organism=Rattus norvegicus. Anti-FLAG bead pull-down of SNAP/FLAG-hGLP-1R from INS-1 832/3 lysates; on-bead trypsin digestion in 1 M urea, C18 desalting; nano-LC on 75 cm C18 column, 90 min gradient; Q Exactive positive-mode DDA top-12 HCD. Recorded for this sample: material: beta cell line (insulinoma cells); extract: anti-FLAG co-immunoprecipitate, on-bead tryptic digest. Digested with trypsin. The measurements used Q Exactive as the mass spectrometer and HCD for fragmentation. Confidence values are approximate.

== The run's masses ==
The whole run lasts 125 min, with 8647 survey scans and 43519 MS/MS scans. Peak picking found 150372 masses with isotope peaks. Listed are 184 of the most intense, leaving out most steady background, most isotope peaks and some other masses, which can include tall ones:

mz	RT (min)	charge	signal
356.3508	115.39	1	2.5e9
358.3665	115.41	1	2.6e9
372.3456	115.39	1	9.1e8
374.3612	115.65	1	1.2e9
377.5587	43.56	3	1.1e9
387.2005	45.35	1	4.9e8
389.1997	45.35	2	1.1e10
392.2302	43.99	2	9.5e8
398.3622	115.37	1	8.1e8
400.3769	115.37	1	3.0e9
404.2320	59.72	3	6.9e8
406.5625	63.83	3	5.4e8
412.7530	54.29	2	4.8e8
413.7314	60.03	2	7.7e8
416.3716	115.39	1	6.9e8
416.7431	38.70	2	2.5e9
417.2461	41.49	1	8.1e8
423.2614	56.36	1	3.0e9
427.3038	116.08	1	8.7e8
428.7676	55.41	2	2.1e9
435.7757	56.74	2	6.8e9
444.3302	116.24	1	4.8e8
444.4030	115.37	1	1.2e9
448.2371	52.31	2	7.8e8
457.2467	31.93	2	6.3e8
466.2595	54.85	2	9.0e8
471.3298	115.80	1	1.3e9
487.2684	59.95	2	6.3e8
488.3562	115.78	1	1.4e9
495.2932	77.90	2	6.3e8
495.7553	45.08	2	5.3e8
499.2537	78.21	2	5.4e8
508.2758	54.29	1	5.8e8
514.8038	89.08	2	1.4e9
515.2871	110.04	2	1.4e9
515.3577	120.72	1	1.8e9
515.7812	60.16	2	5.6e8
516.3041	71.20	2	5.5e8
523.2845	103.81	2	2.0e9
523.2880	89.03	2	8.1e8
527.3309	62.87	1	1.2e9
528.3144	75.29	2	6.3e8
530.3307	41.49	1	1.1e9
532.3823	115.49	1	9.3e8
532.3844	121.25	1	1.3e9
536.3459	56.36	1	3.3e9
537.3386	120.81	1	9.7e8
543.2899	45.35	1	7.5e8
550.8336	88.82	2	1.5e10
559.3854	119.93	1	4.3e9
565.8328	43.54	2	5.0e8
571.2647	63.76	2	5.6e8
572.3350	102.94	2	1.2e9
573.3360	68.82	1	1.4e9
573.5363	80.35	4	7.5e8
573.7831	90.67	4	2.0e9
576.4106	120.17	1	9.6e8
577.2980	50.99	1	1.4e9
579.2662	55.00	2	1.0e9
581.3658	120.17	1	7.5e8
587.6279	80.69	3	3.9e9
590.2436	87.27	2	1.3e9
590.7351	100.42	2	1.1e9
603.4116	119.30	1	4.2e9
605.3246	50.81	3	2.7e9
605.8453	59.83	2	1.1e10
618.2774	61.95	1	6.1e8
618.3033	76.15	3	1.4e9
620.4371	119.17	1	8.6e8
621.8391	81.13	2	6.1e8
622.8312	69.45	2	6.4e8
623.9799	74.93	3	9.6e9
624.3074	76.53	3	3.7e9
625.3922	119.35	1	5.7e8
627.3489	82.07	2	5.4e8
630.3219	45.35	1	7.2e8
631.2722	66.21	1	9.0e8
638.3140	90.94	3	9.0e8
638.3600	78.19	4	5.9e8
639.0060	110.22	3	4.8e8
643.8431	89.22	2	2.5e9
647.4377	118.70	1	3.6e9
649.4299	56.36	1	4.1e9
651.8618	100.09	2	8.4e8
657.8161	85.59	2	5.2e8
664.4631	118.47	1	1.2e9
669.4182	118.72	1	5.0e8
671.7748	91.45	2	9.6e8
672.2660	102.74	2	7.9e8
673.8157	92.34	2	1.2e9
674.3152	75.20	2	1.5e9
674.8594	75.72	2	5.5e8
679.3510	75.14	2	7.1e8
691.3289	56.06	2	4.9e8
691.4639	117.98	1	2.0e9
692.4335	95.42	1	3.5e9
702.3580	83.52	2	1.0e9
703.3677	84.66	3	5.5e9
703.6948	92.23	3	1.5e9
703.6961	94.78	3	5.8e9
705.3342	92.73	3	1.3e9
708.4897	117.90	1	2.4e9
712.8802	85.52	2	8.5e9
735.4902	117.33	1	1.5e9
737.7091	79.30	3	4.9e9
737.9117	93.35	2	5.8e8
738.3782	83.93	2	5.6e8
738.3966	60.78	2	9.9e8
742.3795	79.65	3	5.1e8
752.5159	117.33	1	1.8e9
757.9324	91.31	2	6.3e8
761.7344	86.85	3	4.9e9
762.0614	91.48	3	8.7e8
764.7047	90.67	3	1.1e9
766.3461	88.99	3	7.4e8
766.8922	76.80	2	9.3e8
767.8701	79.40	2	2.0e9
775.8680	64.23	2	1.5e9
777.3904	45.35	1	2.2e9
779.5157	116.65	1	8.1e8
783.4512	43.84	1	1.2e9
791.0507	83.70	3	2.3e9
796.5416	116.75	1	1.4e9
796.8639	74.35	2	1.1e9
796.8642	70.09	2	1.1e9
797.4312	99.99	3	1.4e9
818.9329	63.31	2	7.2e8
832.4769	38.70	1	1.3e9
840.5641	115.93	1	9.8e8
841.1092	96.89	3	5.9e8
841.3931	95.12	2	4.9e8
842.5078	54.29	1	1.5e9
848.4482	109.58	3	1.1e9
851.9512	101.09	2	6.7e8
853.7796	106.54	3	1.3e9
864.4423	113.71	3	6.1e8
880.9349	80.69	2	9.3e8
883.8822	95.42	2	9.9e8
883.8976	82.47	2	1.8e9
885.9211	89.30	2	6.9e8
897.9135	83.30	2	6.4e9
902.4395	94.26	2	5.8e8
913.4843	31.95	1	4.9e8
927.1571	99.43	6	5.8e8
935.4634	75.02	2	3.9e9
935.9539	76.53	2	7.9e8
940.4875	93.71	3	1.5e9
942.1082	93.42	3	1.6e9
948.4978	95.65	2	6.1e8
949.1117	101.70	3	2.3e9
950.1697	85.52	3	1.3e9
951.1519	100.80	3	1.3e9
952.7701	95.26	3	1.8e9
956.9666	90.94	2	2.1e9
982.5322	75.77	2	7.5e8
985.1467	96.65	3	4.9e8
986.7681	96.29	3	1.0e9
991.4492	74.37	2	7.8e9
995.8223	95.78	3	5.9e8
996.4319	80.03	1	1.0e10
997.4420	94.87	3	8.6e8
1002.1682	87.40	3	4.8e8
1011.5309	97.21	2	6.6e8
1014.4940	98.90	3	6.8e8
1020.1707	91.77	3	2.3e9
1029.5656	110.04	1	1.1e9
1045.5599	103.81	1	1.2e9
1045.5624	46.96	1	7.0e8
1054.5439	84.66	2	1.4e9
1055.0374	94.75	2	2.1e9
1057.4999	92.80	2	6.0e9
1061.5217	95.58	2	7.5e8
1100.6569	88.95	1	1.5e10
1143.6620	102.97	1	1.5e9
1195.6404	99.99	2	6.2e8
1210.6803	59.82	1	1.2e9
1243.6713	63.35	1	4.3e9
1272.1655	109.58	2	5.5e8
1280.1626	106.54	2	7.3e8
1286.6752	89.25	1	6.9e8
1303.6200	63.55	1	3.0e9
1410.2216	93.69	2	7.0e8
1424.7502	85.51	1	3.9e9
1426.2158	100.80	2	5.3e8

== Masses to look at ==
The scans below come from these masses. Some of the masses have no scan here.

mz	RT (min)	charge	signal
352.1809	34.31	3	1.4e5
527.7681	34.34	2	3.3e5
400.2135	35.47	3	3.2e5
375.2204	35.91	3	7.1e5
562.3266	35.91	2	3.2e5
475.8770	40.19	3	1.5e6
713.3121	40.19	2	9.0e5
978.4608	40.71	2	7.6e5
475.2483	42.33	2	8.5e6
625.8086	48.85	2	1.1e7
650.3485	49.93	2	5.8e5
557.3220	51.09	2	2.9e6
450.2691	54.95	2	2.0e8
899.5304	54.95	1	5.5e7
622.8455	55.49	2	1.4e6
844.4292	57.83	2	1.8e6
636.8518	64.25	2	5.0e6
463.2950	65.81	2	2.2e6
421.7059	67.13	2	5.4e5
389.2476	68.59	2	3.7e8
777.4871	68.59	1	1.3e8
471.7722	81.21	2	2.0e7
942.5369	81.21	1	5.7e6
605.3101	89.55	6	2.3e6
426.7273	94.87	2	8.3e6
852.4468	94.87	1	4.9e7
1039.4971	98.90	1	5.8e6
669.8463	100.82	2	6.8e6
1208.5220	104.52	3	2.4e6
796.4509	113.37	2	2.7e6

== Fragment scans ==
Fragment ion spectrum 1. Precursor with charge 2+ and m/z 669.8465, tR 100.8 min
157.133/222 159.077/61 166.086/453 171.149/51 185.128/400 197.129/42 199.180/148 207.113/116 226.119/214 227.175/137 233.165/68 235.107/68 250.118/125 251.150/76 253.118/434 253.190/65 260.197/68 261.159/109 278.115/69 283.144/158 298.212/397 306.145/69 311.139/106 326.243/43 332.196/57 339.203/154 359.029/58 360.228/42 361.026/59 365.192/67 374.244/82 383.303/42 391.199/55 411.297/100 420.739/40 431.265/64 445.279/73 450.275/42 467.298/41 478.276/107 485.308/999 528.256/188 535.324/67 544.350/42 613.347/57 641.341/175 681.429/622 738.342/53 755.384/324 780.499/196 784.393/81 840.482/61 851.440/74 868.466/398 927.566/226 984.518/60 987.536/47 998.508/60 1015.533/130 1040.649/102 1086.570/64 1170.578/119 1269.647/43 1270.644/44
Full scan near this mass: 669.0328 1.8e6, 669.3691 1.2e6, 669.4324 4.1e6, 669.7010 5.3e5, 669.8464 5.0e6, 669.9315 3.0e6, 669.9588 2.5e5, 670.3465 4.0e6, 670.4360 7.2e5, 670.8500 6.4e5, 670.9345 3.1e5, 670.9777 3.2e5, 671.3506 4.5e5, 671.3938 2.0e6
Matched peaks: y1 (166.086) | y2 (253.118) | b2 (278.115) | b3 (391.199) | b4 (528.256) | b5 (641.341) | b6 (755.384) | b7 (868.466) | b8 (1015.533) | b9 (1086.570) | y2-H2O (235.107) | y3-H2O (306.145) | b7-NH3 (851.440) | b8-NH3 (998.508) | a2 (250.118) | a5 (613.347) | a8 (987.536) | internal LFA (332.196) | internal HLN (365.192) | internal IHLN (478.276)
Possible peptides:
#1 NYIHLNLFASF	99%

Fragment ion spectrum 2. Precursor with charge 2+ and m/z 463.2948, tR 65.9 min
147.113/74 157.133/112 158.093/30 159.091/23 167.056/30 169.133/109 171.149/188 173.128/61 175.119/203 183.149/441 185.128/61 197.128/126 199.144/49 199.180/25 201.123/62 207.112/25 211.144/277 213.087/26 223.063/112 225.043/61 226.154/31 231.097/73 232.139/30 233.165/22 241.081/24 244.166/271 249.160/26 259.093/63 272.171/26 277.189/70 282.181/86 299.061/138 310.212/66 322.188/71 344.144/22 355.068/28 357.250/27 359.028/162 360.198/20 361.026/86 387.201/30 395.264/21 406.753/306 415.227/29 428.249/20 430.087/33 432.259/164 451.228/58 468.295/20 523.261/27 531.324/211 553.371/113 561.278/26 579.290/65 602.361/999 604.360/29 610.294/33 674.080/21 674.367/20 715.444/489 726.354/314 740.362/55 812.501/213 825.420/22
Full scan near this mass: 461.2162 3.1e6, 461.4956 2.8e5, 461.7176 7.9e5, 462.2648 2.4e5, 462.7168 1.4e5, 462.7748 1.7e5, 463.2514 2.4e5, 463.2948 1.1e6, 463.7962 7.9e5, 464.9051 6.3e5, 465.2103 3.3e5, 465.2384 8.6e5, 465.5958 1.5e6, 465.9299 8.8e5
Matched peaks: y1 (175.119) | y4 (432.259) | y5 (531.324) | y6 (602.361) | y7 (715.444) | y8 (812.501) | y8 2+ (406.753) | b2 (211.144) | b4 (395.264) | y1-NH3 (158.093) | y4-NH3 (415.227) | a2 (183.149) | internal IA-CO (157.133) | internal IA (185.128) | internal PIA (282.181)
Possible peptides:
#1 IPIAVSGIR	99%

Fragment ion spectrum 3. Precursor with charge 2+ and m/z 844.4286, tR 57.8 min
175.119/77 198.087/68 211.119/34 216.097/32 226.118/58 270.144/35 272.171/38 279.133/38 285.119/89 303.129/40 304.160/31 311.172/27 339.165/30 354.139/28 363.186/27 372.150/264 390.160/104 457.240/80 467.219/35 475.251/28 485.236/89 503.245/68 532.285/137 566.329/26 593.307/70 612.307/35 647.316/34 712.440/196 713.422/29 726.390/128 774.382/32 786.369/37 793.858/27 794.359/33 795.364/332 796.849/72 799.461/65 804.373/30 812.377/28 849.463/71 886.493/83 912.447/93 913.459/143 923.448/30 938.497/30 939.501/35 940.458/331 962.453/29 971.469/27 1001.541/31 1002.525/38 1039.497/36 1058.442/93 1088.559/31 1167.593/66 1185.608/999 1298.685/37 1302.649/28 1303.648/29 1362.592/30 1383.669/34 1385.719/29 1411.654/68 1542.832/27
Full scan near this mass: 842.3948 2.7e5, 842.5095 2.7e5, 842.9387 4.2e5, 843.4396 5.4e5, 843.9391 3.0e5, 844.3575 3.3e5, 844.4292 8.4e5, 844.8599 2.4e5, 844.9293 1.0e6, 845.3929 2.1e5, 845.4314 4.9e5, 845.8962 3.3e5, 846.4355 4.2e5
Matched peaks: y6 (712.440) | y7 (799.461) | y8 (886.493) | y9 (1001.541) | y10 (1088.559) | y11 (1185.608) | y11 2+ (593.307) | y12 (1298.685) | y13 (1385.719) | b3 (303.129) | b4 (390.160) | b5 (503.245) | y11-H2O (1167.593) | b3-H2O (285.119) | b4-H2O (372.150) | b5-H2O (485.236) | a5 (475.251) | internal SQ-H2O (198.087) | internal SQ (216.097) | internal PQ (226.118) | internal PQLQV (566.329)
Possible peptides:
#1 SSQSLPSDSSPQLQVK	99%

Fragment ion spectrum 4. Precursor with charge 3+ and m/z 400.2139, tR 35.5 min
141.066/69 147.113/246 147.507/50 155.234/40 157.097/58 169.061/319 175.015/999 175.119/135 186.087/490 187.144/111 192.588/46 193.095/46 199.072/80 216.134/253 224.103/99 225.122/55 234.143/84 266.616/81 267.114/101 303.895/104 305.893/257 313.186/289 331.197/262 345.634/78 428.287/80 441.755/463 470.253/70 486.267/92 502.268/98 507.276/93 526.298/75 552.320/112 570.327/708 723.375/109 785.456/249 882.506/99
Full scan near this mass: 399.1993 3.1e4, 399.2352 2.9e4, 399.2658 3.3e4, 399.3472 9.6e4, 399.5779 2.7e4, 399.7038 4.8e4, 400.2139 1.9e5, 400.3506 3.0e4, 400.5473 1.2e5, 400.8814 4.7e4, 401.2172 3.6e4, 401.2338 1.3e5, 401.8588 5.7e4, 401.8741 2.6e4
Matched peaks: y1 (147.113) | y2 (234.143) | y3 (331.197) | y6 (570.327) | y8 (785.456) | y9 (882.506) | y9 2+ (441.755) | y10 2+ (507.276) | b2 (186.087) | y2-H2O (216.134) | y3-H2O (313.186) | y3-H2O 2+ (157.097) | b2-NH3 (169.061)
Possible peptides:
#1 ANMPSKPAAPSK	99%

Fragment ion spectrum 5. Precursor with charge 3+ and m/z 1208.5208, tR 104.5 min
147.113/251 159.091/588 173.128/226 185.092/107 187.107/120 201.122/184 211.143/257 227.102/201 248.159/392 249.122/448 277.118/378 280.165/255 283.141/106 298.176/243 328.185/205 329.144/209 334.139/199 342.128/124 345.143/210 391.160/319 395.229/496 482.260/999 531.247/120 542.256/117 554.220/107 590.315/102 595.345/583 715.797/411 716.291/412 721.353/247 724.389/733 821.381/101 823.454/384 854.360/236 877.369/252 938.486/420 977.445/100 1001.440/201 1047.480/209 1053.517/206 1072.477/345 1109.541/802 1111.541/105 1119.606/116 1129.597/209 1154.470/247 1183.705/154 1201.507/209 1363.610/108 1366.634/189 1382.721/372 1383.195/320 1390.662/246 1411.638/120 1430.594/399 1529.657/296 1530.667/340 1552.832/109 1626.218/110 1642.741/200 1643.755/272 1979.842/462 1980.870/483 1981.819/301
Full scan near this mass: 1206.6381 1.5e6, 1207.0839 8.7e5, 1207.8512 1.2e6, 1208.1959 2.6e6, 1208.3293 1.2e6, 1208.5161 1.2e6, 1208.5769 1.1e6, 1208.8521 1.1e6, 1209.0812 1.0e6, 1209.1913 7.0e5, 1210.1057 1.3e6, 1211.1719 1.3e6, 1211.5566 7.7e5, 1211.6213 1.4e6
Matched peaks: y1 (147.113) | y2 (248.159) | y3 (395.229) | y4 (482.260) | y5 (595.345) | y5 2+ (298.176) | y6 (724.389) | y7 (823.454) | y8 (938.486) | y10 (1109.541) | y18 (1981.819) | b2 (277.118) | b3 (391.160) | b4 (554.220) | b7 (854.360) | b8 (1001.440) | b9 (1072.477) | b10 (1201.507) | b12 (1430.594) | b12 2+ (715.797) | b13 (1529.657) | b14 (1642.741) | a2 (249.122) | internal LS-CO (173.128) | internal LS (201.122) | internal DVI (328.185) | internal NDV (329.144) | internal FAD (334.139) | b13 iso1 (1530.667) | b14 iso1 (1643.755)
Possible peptides:
#1 FENYGDKFAENDVIGCFADFECGNDVELSFTK	99%

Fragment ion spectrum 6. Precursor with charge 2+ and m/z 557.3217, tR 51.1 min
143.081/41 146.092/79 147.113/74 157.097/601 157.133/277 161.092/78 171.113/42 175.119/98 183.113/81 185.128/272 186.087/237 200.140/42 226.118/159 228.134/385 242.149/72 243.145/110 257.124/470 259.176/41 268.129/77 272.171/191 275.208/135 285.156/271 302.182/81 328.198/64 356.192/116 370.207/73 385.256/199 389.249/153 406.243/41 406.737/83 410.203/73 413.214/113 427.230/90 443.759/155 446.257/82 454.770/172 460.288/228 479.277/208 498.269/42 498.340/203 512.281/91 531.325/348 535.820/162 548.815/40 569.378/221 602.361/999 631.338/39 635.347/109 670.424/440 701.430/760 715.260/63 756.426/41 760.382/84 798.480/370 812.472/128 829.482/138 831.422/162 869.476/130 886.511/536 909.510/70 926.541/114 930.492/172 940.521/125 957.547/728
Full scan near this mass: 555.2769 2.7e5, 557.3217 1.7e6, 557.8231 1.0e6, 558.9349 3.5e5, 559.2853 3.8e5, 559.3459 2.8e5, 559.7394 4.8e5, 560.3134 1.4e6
Matched peaks: y1 (147.113) | y2 (275.208) | y3 (389.249) | y4 (460.288) | y5 (531.325) | y6 (602.361) | y7 (701.430) | y8 (829.482) | y9 (886.511) | y9 2+ (443.759) | y10 (957.547) | y10 2+ (479.277) | b1 (157.097) | b2 (228.134) | b3 (285.156) | b4 (413.214) | b5 (512.281) | y8-NH3 2+ (406.737) | y9-NH3 (869.476) | y10-NH3 (940.521) | a2 (200.140) | precursor-NH3 2+ (548.815) | internal AA (143.081) | internal VA (171.113) | internal GQ (186.087) | internal VAA (242.149) | internal NK (243.145) | internal AGQ (257.124) | internal AGQV (356.192) | internal QVAA (370.207)
Possible peptides:
#1 (carb)-IAGQVAAANKK	90%

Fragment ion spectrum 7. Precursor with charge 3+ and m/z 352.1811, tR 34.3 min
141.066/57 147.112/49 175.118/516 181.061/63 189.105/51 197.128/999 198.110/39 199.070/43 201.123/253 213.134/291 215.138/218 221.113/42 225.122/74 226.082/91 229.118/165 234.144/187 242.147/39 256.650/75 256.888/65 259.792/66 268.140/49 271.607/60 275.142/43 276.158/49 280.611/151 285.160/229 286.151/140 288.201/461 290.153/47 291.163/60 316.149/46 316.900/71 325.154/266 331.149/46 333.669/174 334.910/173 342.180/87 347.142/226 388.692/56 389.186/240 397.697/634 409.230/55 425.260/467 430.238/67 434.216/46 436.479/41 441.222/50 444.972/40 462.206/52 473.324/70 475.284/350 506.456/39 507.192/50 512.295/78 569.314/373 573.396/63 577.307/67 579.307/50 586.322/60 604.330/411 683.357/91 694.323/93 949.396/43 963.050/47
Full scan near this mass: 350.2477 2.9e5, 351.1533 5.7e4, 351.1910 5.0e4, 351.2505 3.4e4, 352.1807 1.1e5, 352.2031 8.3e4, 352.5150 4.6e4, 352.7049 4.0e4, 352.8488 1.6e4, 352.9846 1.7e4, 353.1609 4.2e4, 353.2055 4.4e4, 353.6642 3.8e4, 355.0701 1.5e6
Matched peaks: y1 (175.118) | y2 (288.201) | y3 (425.260) | y3 2+ (213.134) | y4 (512.295) | y4 2+ (256.650) | y5 (569.314) | y5 2+ (285.160) | y6 (683.357) | y6 2+ (342.180) | y5-H2O 2+ (276.158) | y6-NH3 2+ (333.669) | y7-H2O 2+ (397.697) | b2-H2O (225.122) | a2 (215.138)
Possible peptides:
#1 ELENGSHIR	99%

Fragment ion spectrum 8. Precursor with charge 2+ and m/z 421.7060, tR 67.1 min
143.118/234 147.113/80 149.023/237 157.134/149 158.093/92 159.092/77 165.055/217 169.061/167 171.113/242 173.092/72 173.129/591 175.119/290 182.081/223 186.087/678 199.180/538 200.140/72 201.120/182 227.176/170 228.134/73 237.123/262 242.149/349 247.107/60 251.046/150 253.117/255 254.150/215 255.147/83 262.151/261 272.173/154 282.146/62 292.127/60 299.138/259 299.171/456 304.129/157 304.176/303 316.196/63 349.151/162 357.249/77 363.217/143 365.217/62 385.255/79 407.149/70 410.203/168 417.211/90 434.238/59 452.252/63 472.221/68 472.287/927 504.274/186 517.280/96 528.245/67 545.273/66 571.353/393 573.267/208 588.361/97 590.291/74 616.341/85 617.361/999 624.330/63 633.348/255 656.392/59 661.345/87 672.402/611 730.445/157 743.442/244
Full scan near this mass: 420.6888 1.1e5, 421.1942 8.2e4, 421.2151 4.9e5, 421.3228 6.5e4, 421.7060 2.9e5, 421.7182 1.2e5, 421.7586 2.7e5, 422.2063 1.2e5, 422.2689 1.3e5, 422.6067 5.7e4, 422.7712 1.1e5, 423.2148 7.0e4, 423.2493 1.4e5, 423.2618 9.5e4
Matched peaks: no ion series assigned
Possible peptides: not identified

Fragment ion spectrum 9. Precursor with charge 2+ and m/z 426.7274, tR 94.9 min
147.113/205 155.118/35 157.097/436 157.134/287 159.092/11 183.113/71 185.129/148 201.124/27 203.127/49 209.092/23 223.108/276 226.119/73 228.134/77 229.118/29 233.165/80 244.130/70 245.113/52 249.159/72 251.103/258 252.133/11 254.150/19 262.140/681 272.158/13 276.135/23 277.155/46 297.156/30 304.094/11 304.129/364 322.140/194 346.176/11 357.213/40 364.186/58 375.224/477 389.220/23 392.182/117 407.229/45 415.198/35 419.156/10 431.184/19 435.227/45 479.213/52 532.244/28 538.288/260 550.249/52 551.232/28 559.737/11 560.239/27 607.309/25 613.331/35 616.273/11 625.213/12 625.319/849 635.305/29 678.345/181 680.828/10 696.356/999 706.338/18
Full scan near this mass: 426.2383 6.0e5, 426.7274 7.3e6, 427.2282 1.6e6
Matched peaks: y1 (147.113) | y2 (262.140) | y3 (375.224) | y4 (538.288) | y5 (625.319) | y6 (696.356) | b1 (157.097) | b2 (228.134) | b6 (706.338) | y2-H2O (244.130) | y2-NH3 (245.113) | y3-H2O (357.213) | y5-H2O (607.309) | y6-H2O (678.345) | b3-H2O (297.156) | internal LD-CO (201.124) | internal SY-CO (223.108) | internal LD (229.118) | internal YL-CO (249.159) | internal SY (251.103) | internal YL (277.155) | internal ASY-H2O (304.129) | internal ASY (322.140) | internal SYL-H2O (346.176) | internal SYL (364.186) | internal YLD (392.182) | internal ASYL (435.227) | internal SYLD (479.213)
Possible peptides:
#1 (carb)-LASYLDK	90%

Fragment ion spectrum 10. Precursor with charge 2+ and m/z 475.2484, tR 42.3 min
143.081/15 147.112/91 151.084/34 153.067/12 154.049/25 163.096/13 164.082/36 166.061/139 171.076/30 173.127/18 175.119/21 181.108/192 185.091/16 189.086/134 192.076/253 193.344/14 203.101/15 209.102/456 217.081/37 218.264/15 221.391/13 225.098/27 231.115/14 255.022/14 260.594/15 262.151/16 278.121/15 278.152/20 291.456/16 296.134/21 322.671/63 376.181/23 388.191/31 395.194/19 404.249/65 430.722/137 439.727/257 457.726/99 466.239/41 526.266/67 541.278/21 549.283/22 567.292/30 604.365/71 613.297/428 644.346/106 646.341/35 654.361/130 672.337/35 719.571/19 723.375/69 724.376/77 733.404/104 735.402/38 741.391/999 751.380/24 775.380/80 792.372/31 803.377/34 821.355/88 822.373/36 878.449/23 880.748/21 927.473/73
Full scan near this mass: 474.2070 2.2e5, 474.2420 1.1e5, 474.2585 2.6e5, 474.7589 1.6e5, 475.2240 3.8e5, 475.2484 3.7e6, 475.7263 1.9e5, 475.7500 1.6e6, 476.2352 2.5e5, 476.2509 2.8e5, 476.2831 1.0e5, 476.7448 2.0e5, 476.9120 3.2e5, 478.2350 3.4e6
Matched peaks: y1 (147.112) | y5 (654.361) | y6 (741.391) | y7 (878.449) | y7 2+ (439.727) | b2 (209.102) | b3 (296.134) | b7 (803.377) | y6-H2O (723.375) | y7-H2O 2+ (430.722) | b3-H2O (278.121) | a2 (181.108) | a7 (775.380) | precursor-H2O 2+ (466.239) | internal SE-CO (189.086) | internal SE (217.081) | internal HS (225.098)
Possible peptides:
#1 AHSEQIHK	75%

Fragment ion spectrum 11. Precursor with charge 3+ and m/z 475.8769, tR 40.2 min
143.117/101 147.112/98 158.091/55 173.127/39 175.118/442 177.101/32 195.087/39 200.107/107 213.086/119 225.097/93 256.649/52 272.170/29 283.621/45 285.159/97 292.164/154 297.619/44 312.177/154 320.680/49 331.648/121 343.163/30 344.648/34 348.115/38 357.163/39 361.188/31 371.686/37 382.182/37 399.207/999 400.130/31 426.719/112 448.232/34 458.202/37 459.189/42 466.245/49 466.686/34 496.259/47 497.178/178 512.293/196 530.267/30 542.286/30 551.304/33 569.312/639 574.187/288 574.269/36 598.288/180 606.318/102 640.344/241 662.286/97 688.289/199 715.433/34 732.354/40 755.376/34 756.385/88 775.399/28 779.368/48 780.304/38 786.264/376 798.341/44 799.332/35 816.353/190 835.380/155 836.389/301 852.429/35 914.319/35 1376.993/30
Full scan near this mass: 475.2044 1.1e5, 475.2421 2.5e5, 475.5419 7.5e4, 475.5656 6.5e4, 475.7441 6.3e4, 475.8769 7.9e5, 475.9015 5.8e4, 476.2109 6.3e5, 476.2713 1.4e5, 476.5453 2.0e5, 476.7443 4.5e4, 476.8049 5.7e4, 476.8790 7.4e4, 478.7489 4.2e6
Matched peaks: y1 (175.118) | y2 (312.177) | y3 (399.207) | y3 2+ (200.107) | y4 (512.293) | y4 2+ (256.649) | y5 (569.312) | y5 2+ (285.159) | y6 (640.344) | y6 2+ (320.680) | y7 (755.376) | y8 (852.429) | y8 2+ (426.719) | b2 (292.164) | b4 (574.187) | b6 (786.264) | b8 (914.319) | y1-NH3 (158.091) | y3-NH3 (382.182) | y5-H2O (551.304) | b3-H3PO4 (361.188) | b6-H3PO4 (688.289) | b6-H3PO4 2+ (344.648) | b8-H3PO4 (816.353) | internal DP (213.086) | internal SH (225.097)
Possible peptides:
#1 KYS(ph)DPDAGLSHR	98%

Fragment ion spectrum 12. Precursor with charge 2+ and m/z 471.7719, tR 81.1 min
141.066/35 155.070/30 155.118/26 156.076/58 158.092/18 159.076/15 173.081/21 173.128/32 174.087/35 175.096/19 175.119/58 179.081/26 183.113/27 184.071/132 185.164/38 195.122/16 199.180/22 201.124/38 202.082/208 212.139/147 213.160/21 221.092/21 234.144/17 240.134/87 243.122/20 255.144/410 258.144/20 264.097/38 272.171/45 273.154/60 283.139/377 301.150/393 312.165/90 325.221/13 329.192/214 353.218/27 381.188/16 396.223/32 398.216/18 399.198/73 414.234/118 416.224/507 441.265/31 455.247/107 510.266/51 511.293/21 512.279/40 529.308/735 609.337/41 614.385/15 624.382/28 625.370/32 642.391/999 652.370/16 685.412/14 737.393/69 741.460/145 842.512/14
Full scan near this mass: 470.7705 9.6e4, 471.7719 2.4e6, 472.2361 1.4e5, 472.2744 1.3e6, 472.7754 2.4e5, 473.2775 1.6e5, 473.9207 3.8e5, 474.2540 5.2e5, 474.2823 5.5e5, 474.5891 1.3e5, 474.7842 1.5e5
Matched peaks: y1 (175.119) | y2 (272.171) | y3 (329.192) | y4 (416.224) | y5 (529.308) | y6 (642.391) | y7 (741.460) | y8 (842.512) | b2 (202.082) | b3 (301.150) | b4 (414.234) | y1-NH3 (158.092) | y2-NH3 (255.144) | y3-NH3 (312.165) | y4-H2O (398.216) | y4-NH3 (399.198) | y5-H2O (511.293) | y5-NH3 (512.279) | y6-H2O (624.382) | y6-NH3 (625.370) | b2-H2O (184.071) | b3-H2O (283.139) | b4-H2O (396.223) | a2 (174.087) | a3 (273.154) | internal TV-CO (173.128) | internal TV-H2O (183.113) | internal VL-CO (185.164) | internal TV (201.124) | internal VL (213.160) | internal LSG-H2O (240.134) | internal LSG (258.144)
Possible peptides:
#1 (carb)-GTVLLSGPR	90%

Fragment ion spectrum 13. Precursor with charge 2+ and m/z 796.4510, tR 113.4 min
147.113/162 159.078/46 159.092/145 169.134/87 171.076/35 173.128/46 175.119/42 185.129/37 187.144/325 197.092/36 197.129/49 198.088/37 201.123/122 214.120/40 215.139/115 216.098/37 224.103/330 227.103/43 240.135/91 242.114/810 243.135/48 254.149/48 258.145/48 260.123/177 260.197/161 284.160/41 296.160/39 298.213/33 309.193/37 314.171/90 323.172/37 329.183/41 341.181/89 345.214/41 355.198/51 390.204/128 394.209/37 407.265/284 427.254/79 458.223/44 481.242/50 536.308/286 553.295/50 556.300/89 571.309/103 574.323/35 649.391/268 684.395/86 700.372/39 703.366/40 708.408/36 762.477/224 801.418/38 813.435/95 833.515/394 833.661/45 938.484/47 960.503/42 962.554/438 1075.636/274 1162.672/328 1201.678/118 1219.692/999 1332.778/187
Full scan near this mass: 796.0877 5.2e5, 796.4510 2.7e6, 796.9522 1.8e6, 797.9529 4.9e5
Matched peaks: y1 (147.113) | y2 (260.197) | y3 (407.265) | y4 (536.308) | y5 (649.391) | y6 (762.477) | y7 (833.515) | y8 (962.554) | y9 (1075.636) | y10 (1162.672) | y11 (1219.692) | y12 (1332.778) | b2 (159.078) | b3 (260.123) | y11-H2O (1201.678) | y13-H2O 2+ (708.408) | b3-H2O (242.114) | b4-H2O (355.198) | internal SL-CO (173.128) | internal AL (185.129) | internal TL-CO (187.144) | internal TL-H2O (197.129) | internal SL (201.123) | internal TL (215.139) | internal LGS-H2O (240.135) | internal LE (243.135) | internal LGS (258.145) | internal LEA-H2O (296.160) | internal ALL (298.213) | internal LEA (314.171) | internal LEF (390.204) | internal LEAL (427.254)
Possible peptides:
#1 ASTLGSLEALLEFLK	99%

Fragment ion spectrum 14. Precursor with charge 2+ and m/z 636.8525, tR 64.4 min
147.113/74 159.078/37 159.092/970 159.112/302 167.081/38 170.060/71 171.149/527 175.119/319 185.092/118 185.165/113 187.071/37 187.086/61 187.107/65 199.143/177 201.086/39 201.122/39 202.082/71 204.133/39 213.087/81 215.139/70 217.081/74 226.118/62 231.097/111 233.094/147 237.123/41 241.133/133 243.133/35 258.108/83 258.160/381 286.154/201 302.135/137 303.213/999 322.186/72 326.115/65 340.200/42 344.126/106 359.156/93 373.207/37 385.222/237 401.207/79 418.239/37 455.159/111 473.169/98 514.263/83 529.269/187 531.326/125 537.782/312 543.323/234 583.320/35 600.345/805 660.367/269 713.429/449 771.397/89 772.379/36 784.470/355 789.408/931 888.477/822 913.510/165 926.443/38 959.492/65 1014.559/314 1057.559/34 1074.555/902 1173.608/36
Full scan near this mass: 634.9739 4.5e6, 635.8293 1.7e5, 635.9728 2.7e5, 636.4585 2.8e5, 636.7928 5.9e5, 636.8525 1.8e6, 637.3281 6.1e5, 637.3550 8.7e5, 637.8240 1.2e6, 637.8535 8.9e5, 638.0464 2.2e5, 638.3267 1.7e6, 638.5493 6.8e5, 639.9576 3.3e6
Matched peaks: y1 (175.119) | y2 (303.213) | y3 (418.239) | y4 (531.326) | y5 (660.367) | y6 (789.408) | y7 (888.477) | y8 (1074.555) | y8 2+ (537.782) | b2 (199.143) | b3 (385.222) | y6-H2O (771.397) | y6-NH3 (772.379) | y8-NH3 2+ (529.269) | a2 (171.149) | internal EL-CO (215.139) | internal EL (243.133) | internal VW-CO (258.160) | internal VW (286.154) | internal VWVE (514.263) | immonium W (159.092)
Possible peptides:
#1 VVWVEELDKR	50%
#2 VVWVEEIDKR	50%
Leucine and isoleucine cannot be told apart here.
Apparently also in the isolation window: EMTEALGPGTIR, charge 2, m/z 637.83; its peaks: y5 (543.323) | y6 (600.345) | y7 (713.429) | y8 (784.470) | y9 (913.510) | y10 (1014.559)

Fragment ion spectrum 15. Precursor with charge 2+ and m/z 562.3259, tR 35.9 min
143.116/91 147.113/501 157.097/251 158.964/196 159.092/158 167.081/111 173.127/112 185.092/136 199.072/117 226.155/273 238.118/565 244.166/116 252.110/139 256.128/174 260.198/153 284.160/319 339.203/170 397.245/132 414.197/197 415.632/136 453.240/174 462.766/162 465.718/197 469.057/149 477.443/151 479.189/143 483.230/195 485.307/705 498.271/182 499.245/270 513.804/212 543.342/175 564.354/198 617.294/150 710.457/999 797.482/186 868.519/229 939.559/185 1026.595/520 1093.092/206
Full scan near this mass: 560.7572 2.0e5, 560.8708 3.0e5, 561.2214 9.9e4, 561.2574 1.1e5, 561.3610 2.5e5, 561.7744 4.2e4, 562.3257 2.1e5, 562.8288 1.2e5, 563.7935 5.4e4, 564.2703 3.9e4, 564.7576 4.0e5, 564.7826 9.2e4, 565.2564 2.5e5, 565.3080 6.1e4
Matched peaks: y1 (147.113) | y2 (260.198) | y5 (485.307) | y7 (710.457) | y8 (797.482) | y9 (868.519) | y10 (939.559) | y11 (1026.595) | y11 2+ (513.804) | b2 (185.092) | b3 (256.128) | b5 (414.197) | b2-H2O (167.081) | b3-H2O (238.118) | a2 (157.097) | internal PK (226.155) | internal PGAL (339.203)
Possible peptides:
#1 PSAASPKPGALK	99%

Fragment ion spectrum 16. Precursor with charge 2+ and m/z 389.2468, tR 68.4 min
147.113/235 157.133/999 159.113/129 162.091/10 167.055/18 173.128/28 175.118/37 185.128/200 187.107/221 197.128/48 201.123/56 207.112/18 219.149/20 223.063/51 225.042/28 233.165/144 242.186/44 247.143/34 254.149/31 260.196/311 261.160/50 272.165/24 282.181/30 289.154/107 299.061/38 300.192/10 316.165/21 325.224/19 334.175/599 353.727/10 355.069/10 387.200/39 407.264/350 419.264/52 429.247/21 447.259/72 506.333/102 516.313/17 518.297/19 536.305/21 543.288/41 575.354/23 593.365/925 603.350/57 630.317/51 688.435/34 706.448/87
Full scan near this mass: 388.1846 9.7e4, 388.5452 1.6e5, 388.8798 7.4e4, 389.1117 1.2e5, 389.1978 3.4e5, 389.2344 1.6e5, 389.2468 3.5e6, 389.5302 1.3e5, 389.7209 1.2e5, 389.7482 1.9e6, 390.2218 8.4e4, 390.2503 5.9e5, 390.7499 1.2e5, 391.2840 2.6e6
Matched peaks: y1 (147.113) | y2 (260.196) | y3 (407.264) | y4 (506.333) | y5 (593.365) | y6 (706.448) | y6 2+ (353.727) | b2 (185.128) | b5 (518.297) | y2-H2O (242.186) | y5-H2O (575.354) | y6-H2O (688.435) | b3-H2O (254.149) | a2 (157.133) | internal SV-CO (159.113) | internal LS-CO (173.128) | internal SV (187.107) | internal LS (201.123) | internal VF-CO (219.149) | internal FI-CO (233.165) | internal VF (247.143) | internal FI (261.160) | internal LSV-H2O (282.181) | internal LSV (300.192) | internal SVF-H2O (316.165) | internal SVF (334.175) | internal LSVF (447.259)
Possible peptides:
#1 ALSVFIK	95%

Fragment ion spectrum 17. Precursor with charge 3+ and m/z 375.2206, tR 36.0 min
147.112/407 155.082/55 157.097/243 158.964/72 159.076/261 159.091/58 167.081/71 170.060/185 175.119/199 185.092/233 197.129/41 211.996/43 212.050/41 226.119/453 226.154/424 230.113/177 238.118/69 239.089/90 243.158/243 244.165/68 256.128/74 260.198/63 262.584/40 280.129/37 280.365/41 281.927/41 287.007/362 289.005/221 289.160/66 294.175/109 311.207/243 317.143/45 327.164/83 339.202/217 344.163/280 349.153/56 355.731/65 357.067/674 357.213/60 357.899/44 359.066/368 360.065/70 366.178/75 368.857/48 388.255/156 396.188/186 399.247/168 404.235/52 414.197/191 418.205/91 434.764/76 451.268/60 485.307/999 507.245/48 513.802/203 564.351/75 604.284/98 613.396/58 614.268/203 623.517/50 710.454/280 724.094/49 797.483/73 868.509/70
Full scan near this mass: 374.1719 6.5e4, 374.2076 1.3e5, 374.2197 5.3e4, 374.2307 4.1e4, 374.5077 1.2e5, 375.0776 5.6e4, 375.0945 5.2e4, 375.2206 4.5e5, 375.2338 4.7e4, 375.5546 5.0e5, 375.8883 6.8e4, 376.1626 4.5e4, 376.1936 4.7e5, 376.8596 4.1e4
Same neutral mass as scan 15, at another charge and at about the same time. The peaks in common include scan 15's b3, b5, y1, y2, y5, y7, y8 and y11 2+.
Matched peaks: y1 (147.112) | y2 (260.198) | y4 (388.255) | y5 (485.307) | y5 2+ (243.158) | y6 (613.396) | y7 (710.454) | y7 2+ (355.731) | y8 (797.483) | y8 2+ (399.247) | y9 2+ (434.764) | y11 2+ (513.802) | b2 (185.092) | b3 (256.128) | b4 (327.164) | b5 (414.197) | b2-H2O (167.081) | b3-H2O (238.118) | b5-H2O (396.188) | a2 (157.097) | internal PG (155.082) | internal SA (159.076) | internal PGA (226.119) | internal PK (226.154) | internal SAA (230.113) | internal SAAS (317.143) | internal PGAL (339.202) | internal PKPGA (451.268) | internal PKPGAL (564.351)
Possible peptides:
#1 PSAASPKPGALK	99%

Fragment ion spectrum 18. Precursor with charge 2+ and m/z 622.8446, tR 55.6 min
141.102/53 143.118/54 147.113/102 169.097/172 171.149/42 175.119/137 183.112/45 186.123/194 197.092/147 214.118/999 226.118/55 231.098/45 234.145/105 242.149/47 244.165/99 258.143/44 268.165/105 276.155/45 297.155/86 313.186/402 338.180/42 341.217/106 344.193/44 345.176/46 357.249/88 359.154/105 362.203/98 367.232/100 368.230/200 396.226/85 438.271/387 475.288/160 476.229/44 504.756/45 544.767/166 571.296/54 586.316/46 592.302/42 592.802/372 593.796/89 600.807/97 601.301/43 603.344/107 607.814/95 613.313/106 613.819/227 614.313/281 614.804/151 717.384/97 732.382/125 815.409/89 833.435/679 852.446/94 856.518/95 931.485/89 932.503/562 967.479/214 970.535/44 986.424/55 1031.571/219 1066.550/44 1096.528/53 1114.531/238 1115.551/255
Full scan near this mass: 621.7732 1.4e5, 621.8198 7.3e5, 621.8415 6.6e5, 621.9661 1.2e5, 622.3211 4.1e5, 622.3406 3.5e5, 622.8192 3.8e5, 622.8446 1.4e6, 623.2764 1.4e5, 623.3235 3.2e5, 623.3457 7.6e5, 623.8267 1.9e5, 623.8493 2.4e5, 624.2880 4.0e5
Matched peaks: y1 (147.113) | y2 (234.145) | y3 (362.203) | y4 (475.288) | y5 (603.344) | y6 (732.382) | y7 (833.435) | y8 (932.503) | y9 (1031.571) | b2 (214.118) | b3 (313.186) | y3-H2O (344.193) | y3-NH3 (345.176) | y5-NH3 (586.316) | b2-NH3 (197.092) | a2 (186.123) | internal TE (231.098) | internal QL (242.149) | internal TEQ (359.154)
Possible peptides:
#1 VNVVTEQLQSK	99%

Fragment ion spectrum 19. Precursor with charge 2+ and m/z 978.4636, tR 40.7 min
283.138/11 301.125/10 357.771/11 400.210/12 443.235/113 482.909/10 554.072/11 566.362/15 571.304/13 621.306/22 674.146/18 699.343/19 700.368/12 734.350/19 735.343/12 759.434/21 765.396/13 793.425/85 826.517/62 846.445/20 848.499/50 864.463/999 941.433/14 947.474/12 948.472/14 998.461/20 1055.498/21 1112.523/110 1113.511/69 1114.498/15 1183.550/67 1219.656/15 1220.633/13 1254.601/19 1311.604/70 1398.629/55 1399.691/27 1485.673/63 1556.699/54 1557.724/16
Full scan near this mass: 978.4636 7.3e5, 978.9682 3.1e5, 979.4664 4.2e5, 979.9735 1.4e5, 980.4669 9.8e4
Matched peaks: y5 (443.235) | y7 (571.304) | y9 (699.343) | y14 (998.461) | y15 (1055.498) | y16 (1112.523) | y17 (1183.550) | y18 (1254.601) | y19 (1311.604) | y20 (1398.629) | y21 (1485.673) | y22 (1556.699) | y21-H2O 2+ (734.350) | y26-NH3 2+ (941.433) | internal GAPG (283.138)
Possible peptides:
#1 GTVAAASSGAAGGGGGGAGAGAPGGGR	90%

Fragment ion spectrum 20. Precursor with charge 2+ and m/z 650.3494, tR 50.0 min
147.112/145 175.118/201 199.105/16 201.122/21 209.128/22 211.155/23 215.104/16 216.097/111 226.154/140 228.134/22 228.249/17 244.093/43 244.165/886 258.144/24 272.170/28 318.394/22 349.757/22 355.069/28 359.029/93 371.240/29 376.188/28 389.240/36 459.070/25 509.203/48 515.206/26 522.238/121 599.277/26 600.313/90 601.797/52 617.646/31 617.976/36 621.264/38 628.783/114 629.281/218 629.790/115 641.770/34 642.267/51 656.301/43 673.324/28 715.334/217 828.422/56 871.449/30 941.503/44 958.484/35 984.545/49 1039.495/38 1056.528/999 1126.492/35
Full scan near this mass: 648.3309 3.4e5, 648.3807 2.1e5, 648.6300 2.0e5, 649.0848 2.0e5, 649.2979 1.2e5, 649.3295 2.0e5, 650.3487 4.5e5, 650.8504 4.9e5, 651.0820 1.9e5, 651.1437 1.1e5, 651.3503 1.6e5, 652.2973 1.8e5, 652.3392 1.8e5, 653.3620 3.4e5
Matched peaks: y1 (147.112) | y2 (244.165) | b5 (600.313) | b6 (715.334) | b7 (828.422) | b8 (941.503) | b9 (1056.528) | y2-H2O (226.154) | b9-NH3 (1039.495) | internal QS (216.097) | internal VQ (228.134)
Possible peptides:
#1 RVQSEDLLDPK	99%

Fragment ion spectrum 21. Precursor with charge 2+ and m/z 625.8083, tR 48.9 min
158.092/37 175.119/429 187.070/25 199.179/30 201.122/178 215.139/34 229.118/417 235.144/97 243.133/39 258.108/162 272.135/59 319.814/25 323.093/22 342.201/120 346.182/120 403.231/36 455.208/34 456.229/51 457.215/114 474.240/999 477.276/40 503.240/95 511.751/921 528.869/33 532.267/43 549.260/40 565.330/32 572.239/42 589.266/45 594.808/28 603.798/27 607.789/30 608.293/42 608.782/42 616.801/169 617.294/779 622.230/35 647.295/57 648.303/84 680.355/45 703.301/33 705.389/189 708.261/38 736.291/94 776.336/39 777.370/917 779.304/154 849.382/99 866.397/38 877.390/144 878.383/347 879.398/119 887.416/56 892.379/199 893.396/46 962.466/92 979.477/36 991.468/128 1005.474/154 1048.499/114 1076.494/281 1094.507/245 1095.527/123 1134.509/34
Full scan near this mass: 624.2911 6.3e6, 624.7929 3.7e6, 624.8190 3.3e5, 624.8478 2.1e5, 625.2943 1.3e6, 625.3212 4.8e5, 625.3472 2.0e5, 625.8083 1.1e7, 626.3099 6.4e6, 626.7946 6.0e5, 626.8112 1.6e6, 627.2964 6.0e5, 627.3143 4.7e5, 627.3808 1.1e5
Matched peaks: no ion series assigned
Possible peptides: unassigned

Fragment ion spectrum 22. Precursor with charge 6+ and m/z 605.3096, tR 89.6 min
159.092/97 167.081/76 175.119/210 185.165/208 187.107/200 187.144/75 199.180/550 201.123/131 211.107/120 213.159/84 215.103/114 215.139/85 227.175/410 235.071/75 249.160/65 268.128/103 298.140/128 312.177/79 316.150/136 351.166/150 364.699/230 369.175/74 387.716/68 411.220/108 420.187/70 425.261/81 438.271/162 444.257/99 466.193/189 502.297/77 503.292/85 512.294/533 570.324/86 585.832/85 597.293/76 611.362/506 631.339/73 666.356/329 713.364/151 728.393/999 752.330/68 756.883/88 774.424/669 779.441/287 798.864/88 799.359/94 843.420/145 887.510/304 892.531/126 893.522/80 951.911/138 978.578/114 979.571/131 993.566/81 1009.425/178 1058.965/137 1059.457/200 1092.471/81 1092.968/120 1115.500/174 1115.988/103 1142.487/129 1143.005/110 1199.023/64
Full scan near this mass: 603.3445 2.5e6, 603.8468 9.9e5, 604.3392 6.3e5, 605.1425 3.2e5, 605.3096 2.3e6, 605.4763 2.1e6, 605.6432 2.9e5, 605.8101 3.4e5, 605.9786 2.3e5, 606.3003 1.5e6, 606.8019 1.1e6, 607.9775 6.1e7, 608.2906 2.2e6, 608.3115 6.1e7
Matched peaks: y1 (175.119) | y2 (312.177) | y3 (425.261) | y4 (512.294) | y5 (611.362) | y6 (774.424) | y6 2+ (387.716) | y7 (887.510) | y7 2+ (444.257) | y10 2+ (585.832) | b2 (227.175) | b15 2+ (843.420) | a2 (199.180) | immonium W (159.092)
Possible peptides:
#1 ILIVDWDVHHGNGTQHIFEEDPSVLYVSLHR with an M+1 precursor	85%

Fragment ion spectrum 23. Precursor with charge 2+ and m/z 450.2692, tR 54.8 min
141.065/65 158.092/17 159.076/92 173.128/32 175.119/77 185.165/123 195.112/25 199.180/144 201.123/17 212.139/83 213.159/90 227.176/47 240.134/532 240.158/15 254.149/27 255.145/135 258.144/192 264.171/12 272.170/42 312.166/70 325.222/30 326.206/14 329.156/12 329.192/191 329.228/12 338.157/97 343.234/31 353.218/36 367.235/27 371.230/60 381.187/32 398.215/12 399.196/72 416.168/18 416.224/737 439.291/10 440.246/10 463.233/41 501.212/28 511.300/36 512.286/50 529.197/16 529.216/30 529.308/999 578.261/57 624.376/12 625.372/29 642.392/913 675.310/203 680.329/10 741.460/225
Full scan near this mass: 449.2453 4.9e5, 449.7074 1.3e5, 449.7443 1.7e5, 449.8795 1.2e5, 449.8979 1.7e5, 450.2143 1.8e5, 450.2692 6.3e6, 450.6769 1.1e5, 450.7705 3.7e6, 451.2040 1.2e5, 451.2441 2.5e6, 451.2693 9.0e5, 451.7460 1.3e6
Against scan 12, this peptide measures about 43.01 Da lighter. Shared peaks include that scan's y1, y2, y3, y4, y5, y6 and y7. Moved by the same mass: that scan's b2 to 159.076, b3 to 258.144, b4 to 371.230.
Matched peaks: y1 (175.119) | y2 (272.170) | y3 (329.192) | y4 (416.224) | y5 (529.308) | y6 (642.392) | y7 (741.460) | b2 (159.076) | b3 (258.144) | b4 (371.230) | y1-NH3 (158.092) | y2-NH3 (255.145) | y3-NH3 (312.166) | y4-H2O (398.215) | y4-NH3 (399.196) | y5-H2O (511.300) | y5-NH3 (512.286) | y6-H2O (624.376) | b2-H2O (141.065) | b3-H2O (240.134) | b4-H2O (353.218) | a4 (343.234) | internal TV-CO (173.128) | internal VL-CO (185.165) | internal LL-CO (199.180) | internal TV (201.123) | internal VL (213.159) | internal LL (227.176)
Possible peptides:
#1 GTVLLSGPR	99%

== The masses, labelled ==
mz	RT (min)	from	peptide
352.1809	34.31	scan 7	ELENGSHIR
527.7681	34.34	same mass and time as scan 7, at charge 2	ELENGSHIR
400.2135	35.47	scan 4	ANMPSKPAAPSK
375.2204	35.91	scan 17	PSAASPKPGALK
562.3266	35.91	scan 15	PSAASPKPGALK
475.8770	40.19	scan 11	KYS(ph)DPDAGLSHR
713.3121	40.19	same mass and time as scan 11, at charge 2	KYS(ph)DPDAGLSHR
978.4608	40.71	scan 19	GTVAAASSGAAGGGGGGAGAGAPGGGR
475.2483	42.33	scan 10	AHSEQIHK (uncertain)
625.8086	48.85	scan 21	unknown
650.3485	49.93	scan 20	RVQSEDLLDPK
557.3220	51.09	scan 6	(carb)-IAGQVAAANKK
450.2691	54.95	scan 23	GTVLLSGPR
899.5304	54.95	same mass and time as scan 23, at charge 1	GTVLLSGPR
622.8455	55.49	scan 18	VNVVTEQLQSK
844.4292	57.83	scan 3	SSQSLPSDSSPQLQVK
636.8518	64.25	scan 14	VVWVEELDKR (I or L uncertain)
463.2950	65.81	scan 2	IPIAVSGIR
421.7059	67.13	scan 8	unknown
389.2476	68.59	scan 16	ALSVFIK
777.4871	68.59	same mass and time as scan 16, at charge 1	ALSVFIK
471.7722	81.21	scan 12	(carb)-GTVLLSGPR
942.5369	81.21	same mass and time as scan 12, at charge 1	(carb)-GTVLLSGPR
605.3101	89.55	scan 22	ILIVDWDVHHGNGTQHIFEEDPSVLYVSLHR with an M+1 precursor
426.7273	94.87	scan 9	(carb)-LASYLDK
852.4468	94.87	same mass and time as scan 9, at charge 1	(carb)-LASYLDK
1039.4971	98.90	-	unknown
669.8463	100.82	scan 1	NYIHLNLFASF
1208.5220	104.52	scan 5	FENYGDKFAENDVIGCFADFECGNDVELSFTK
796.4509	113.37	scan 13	ASTLGSLEALLEFLK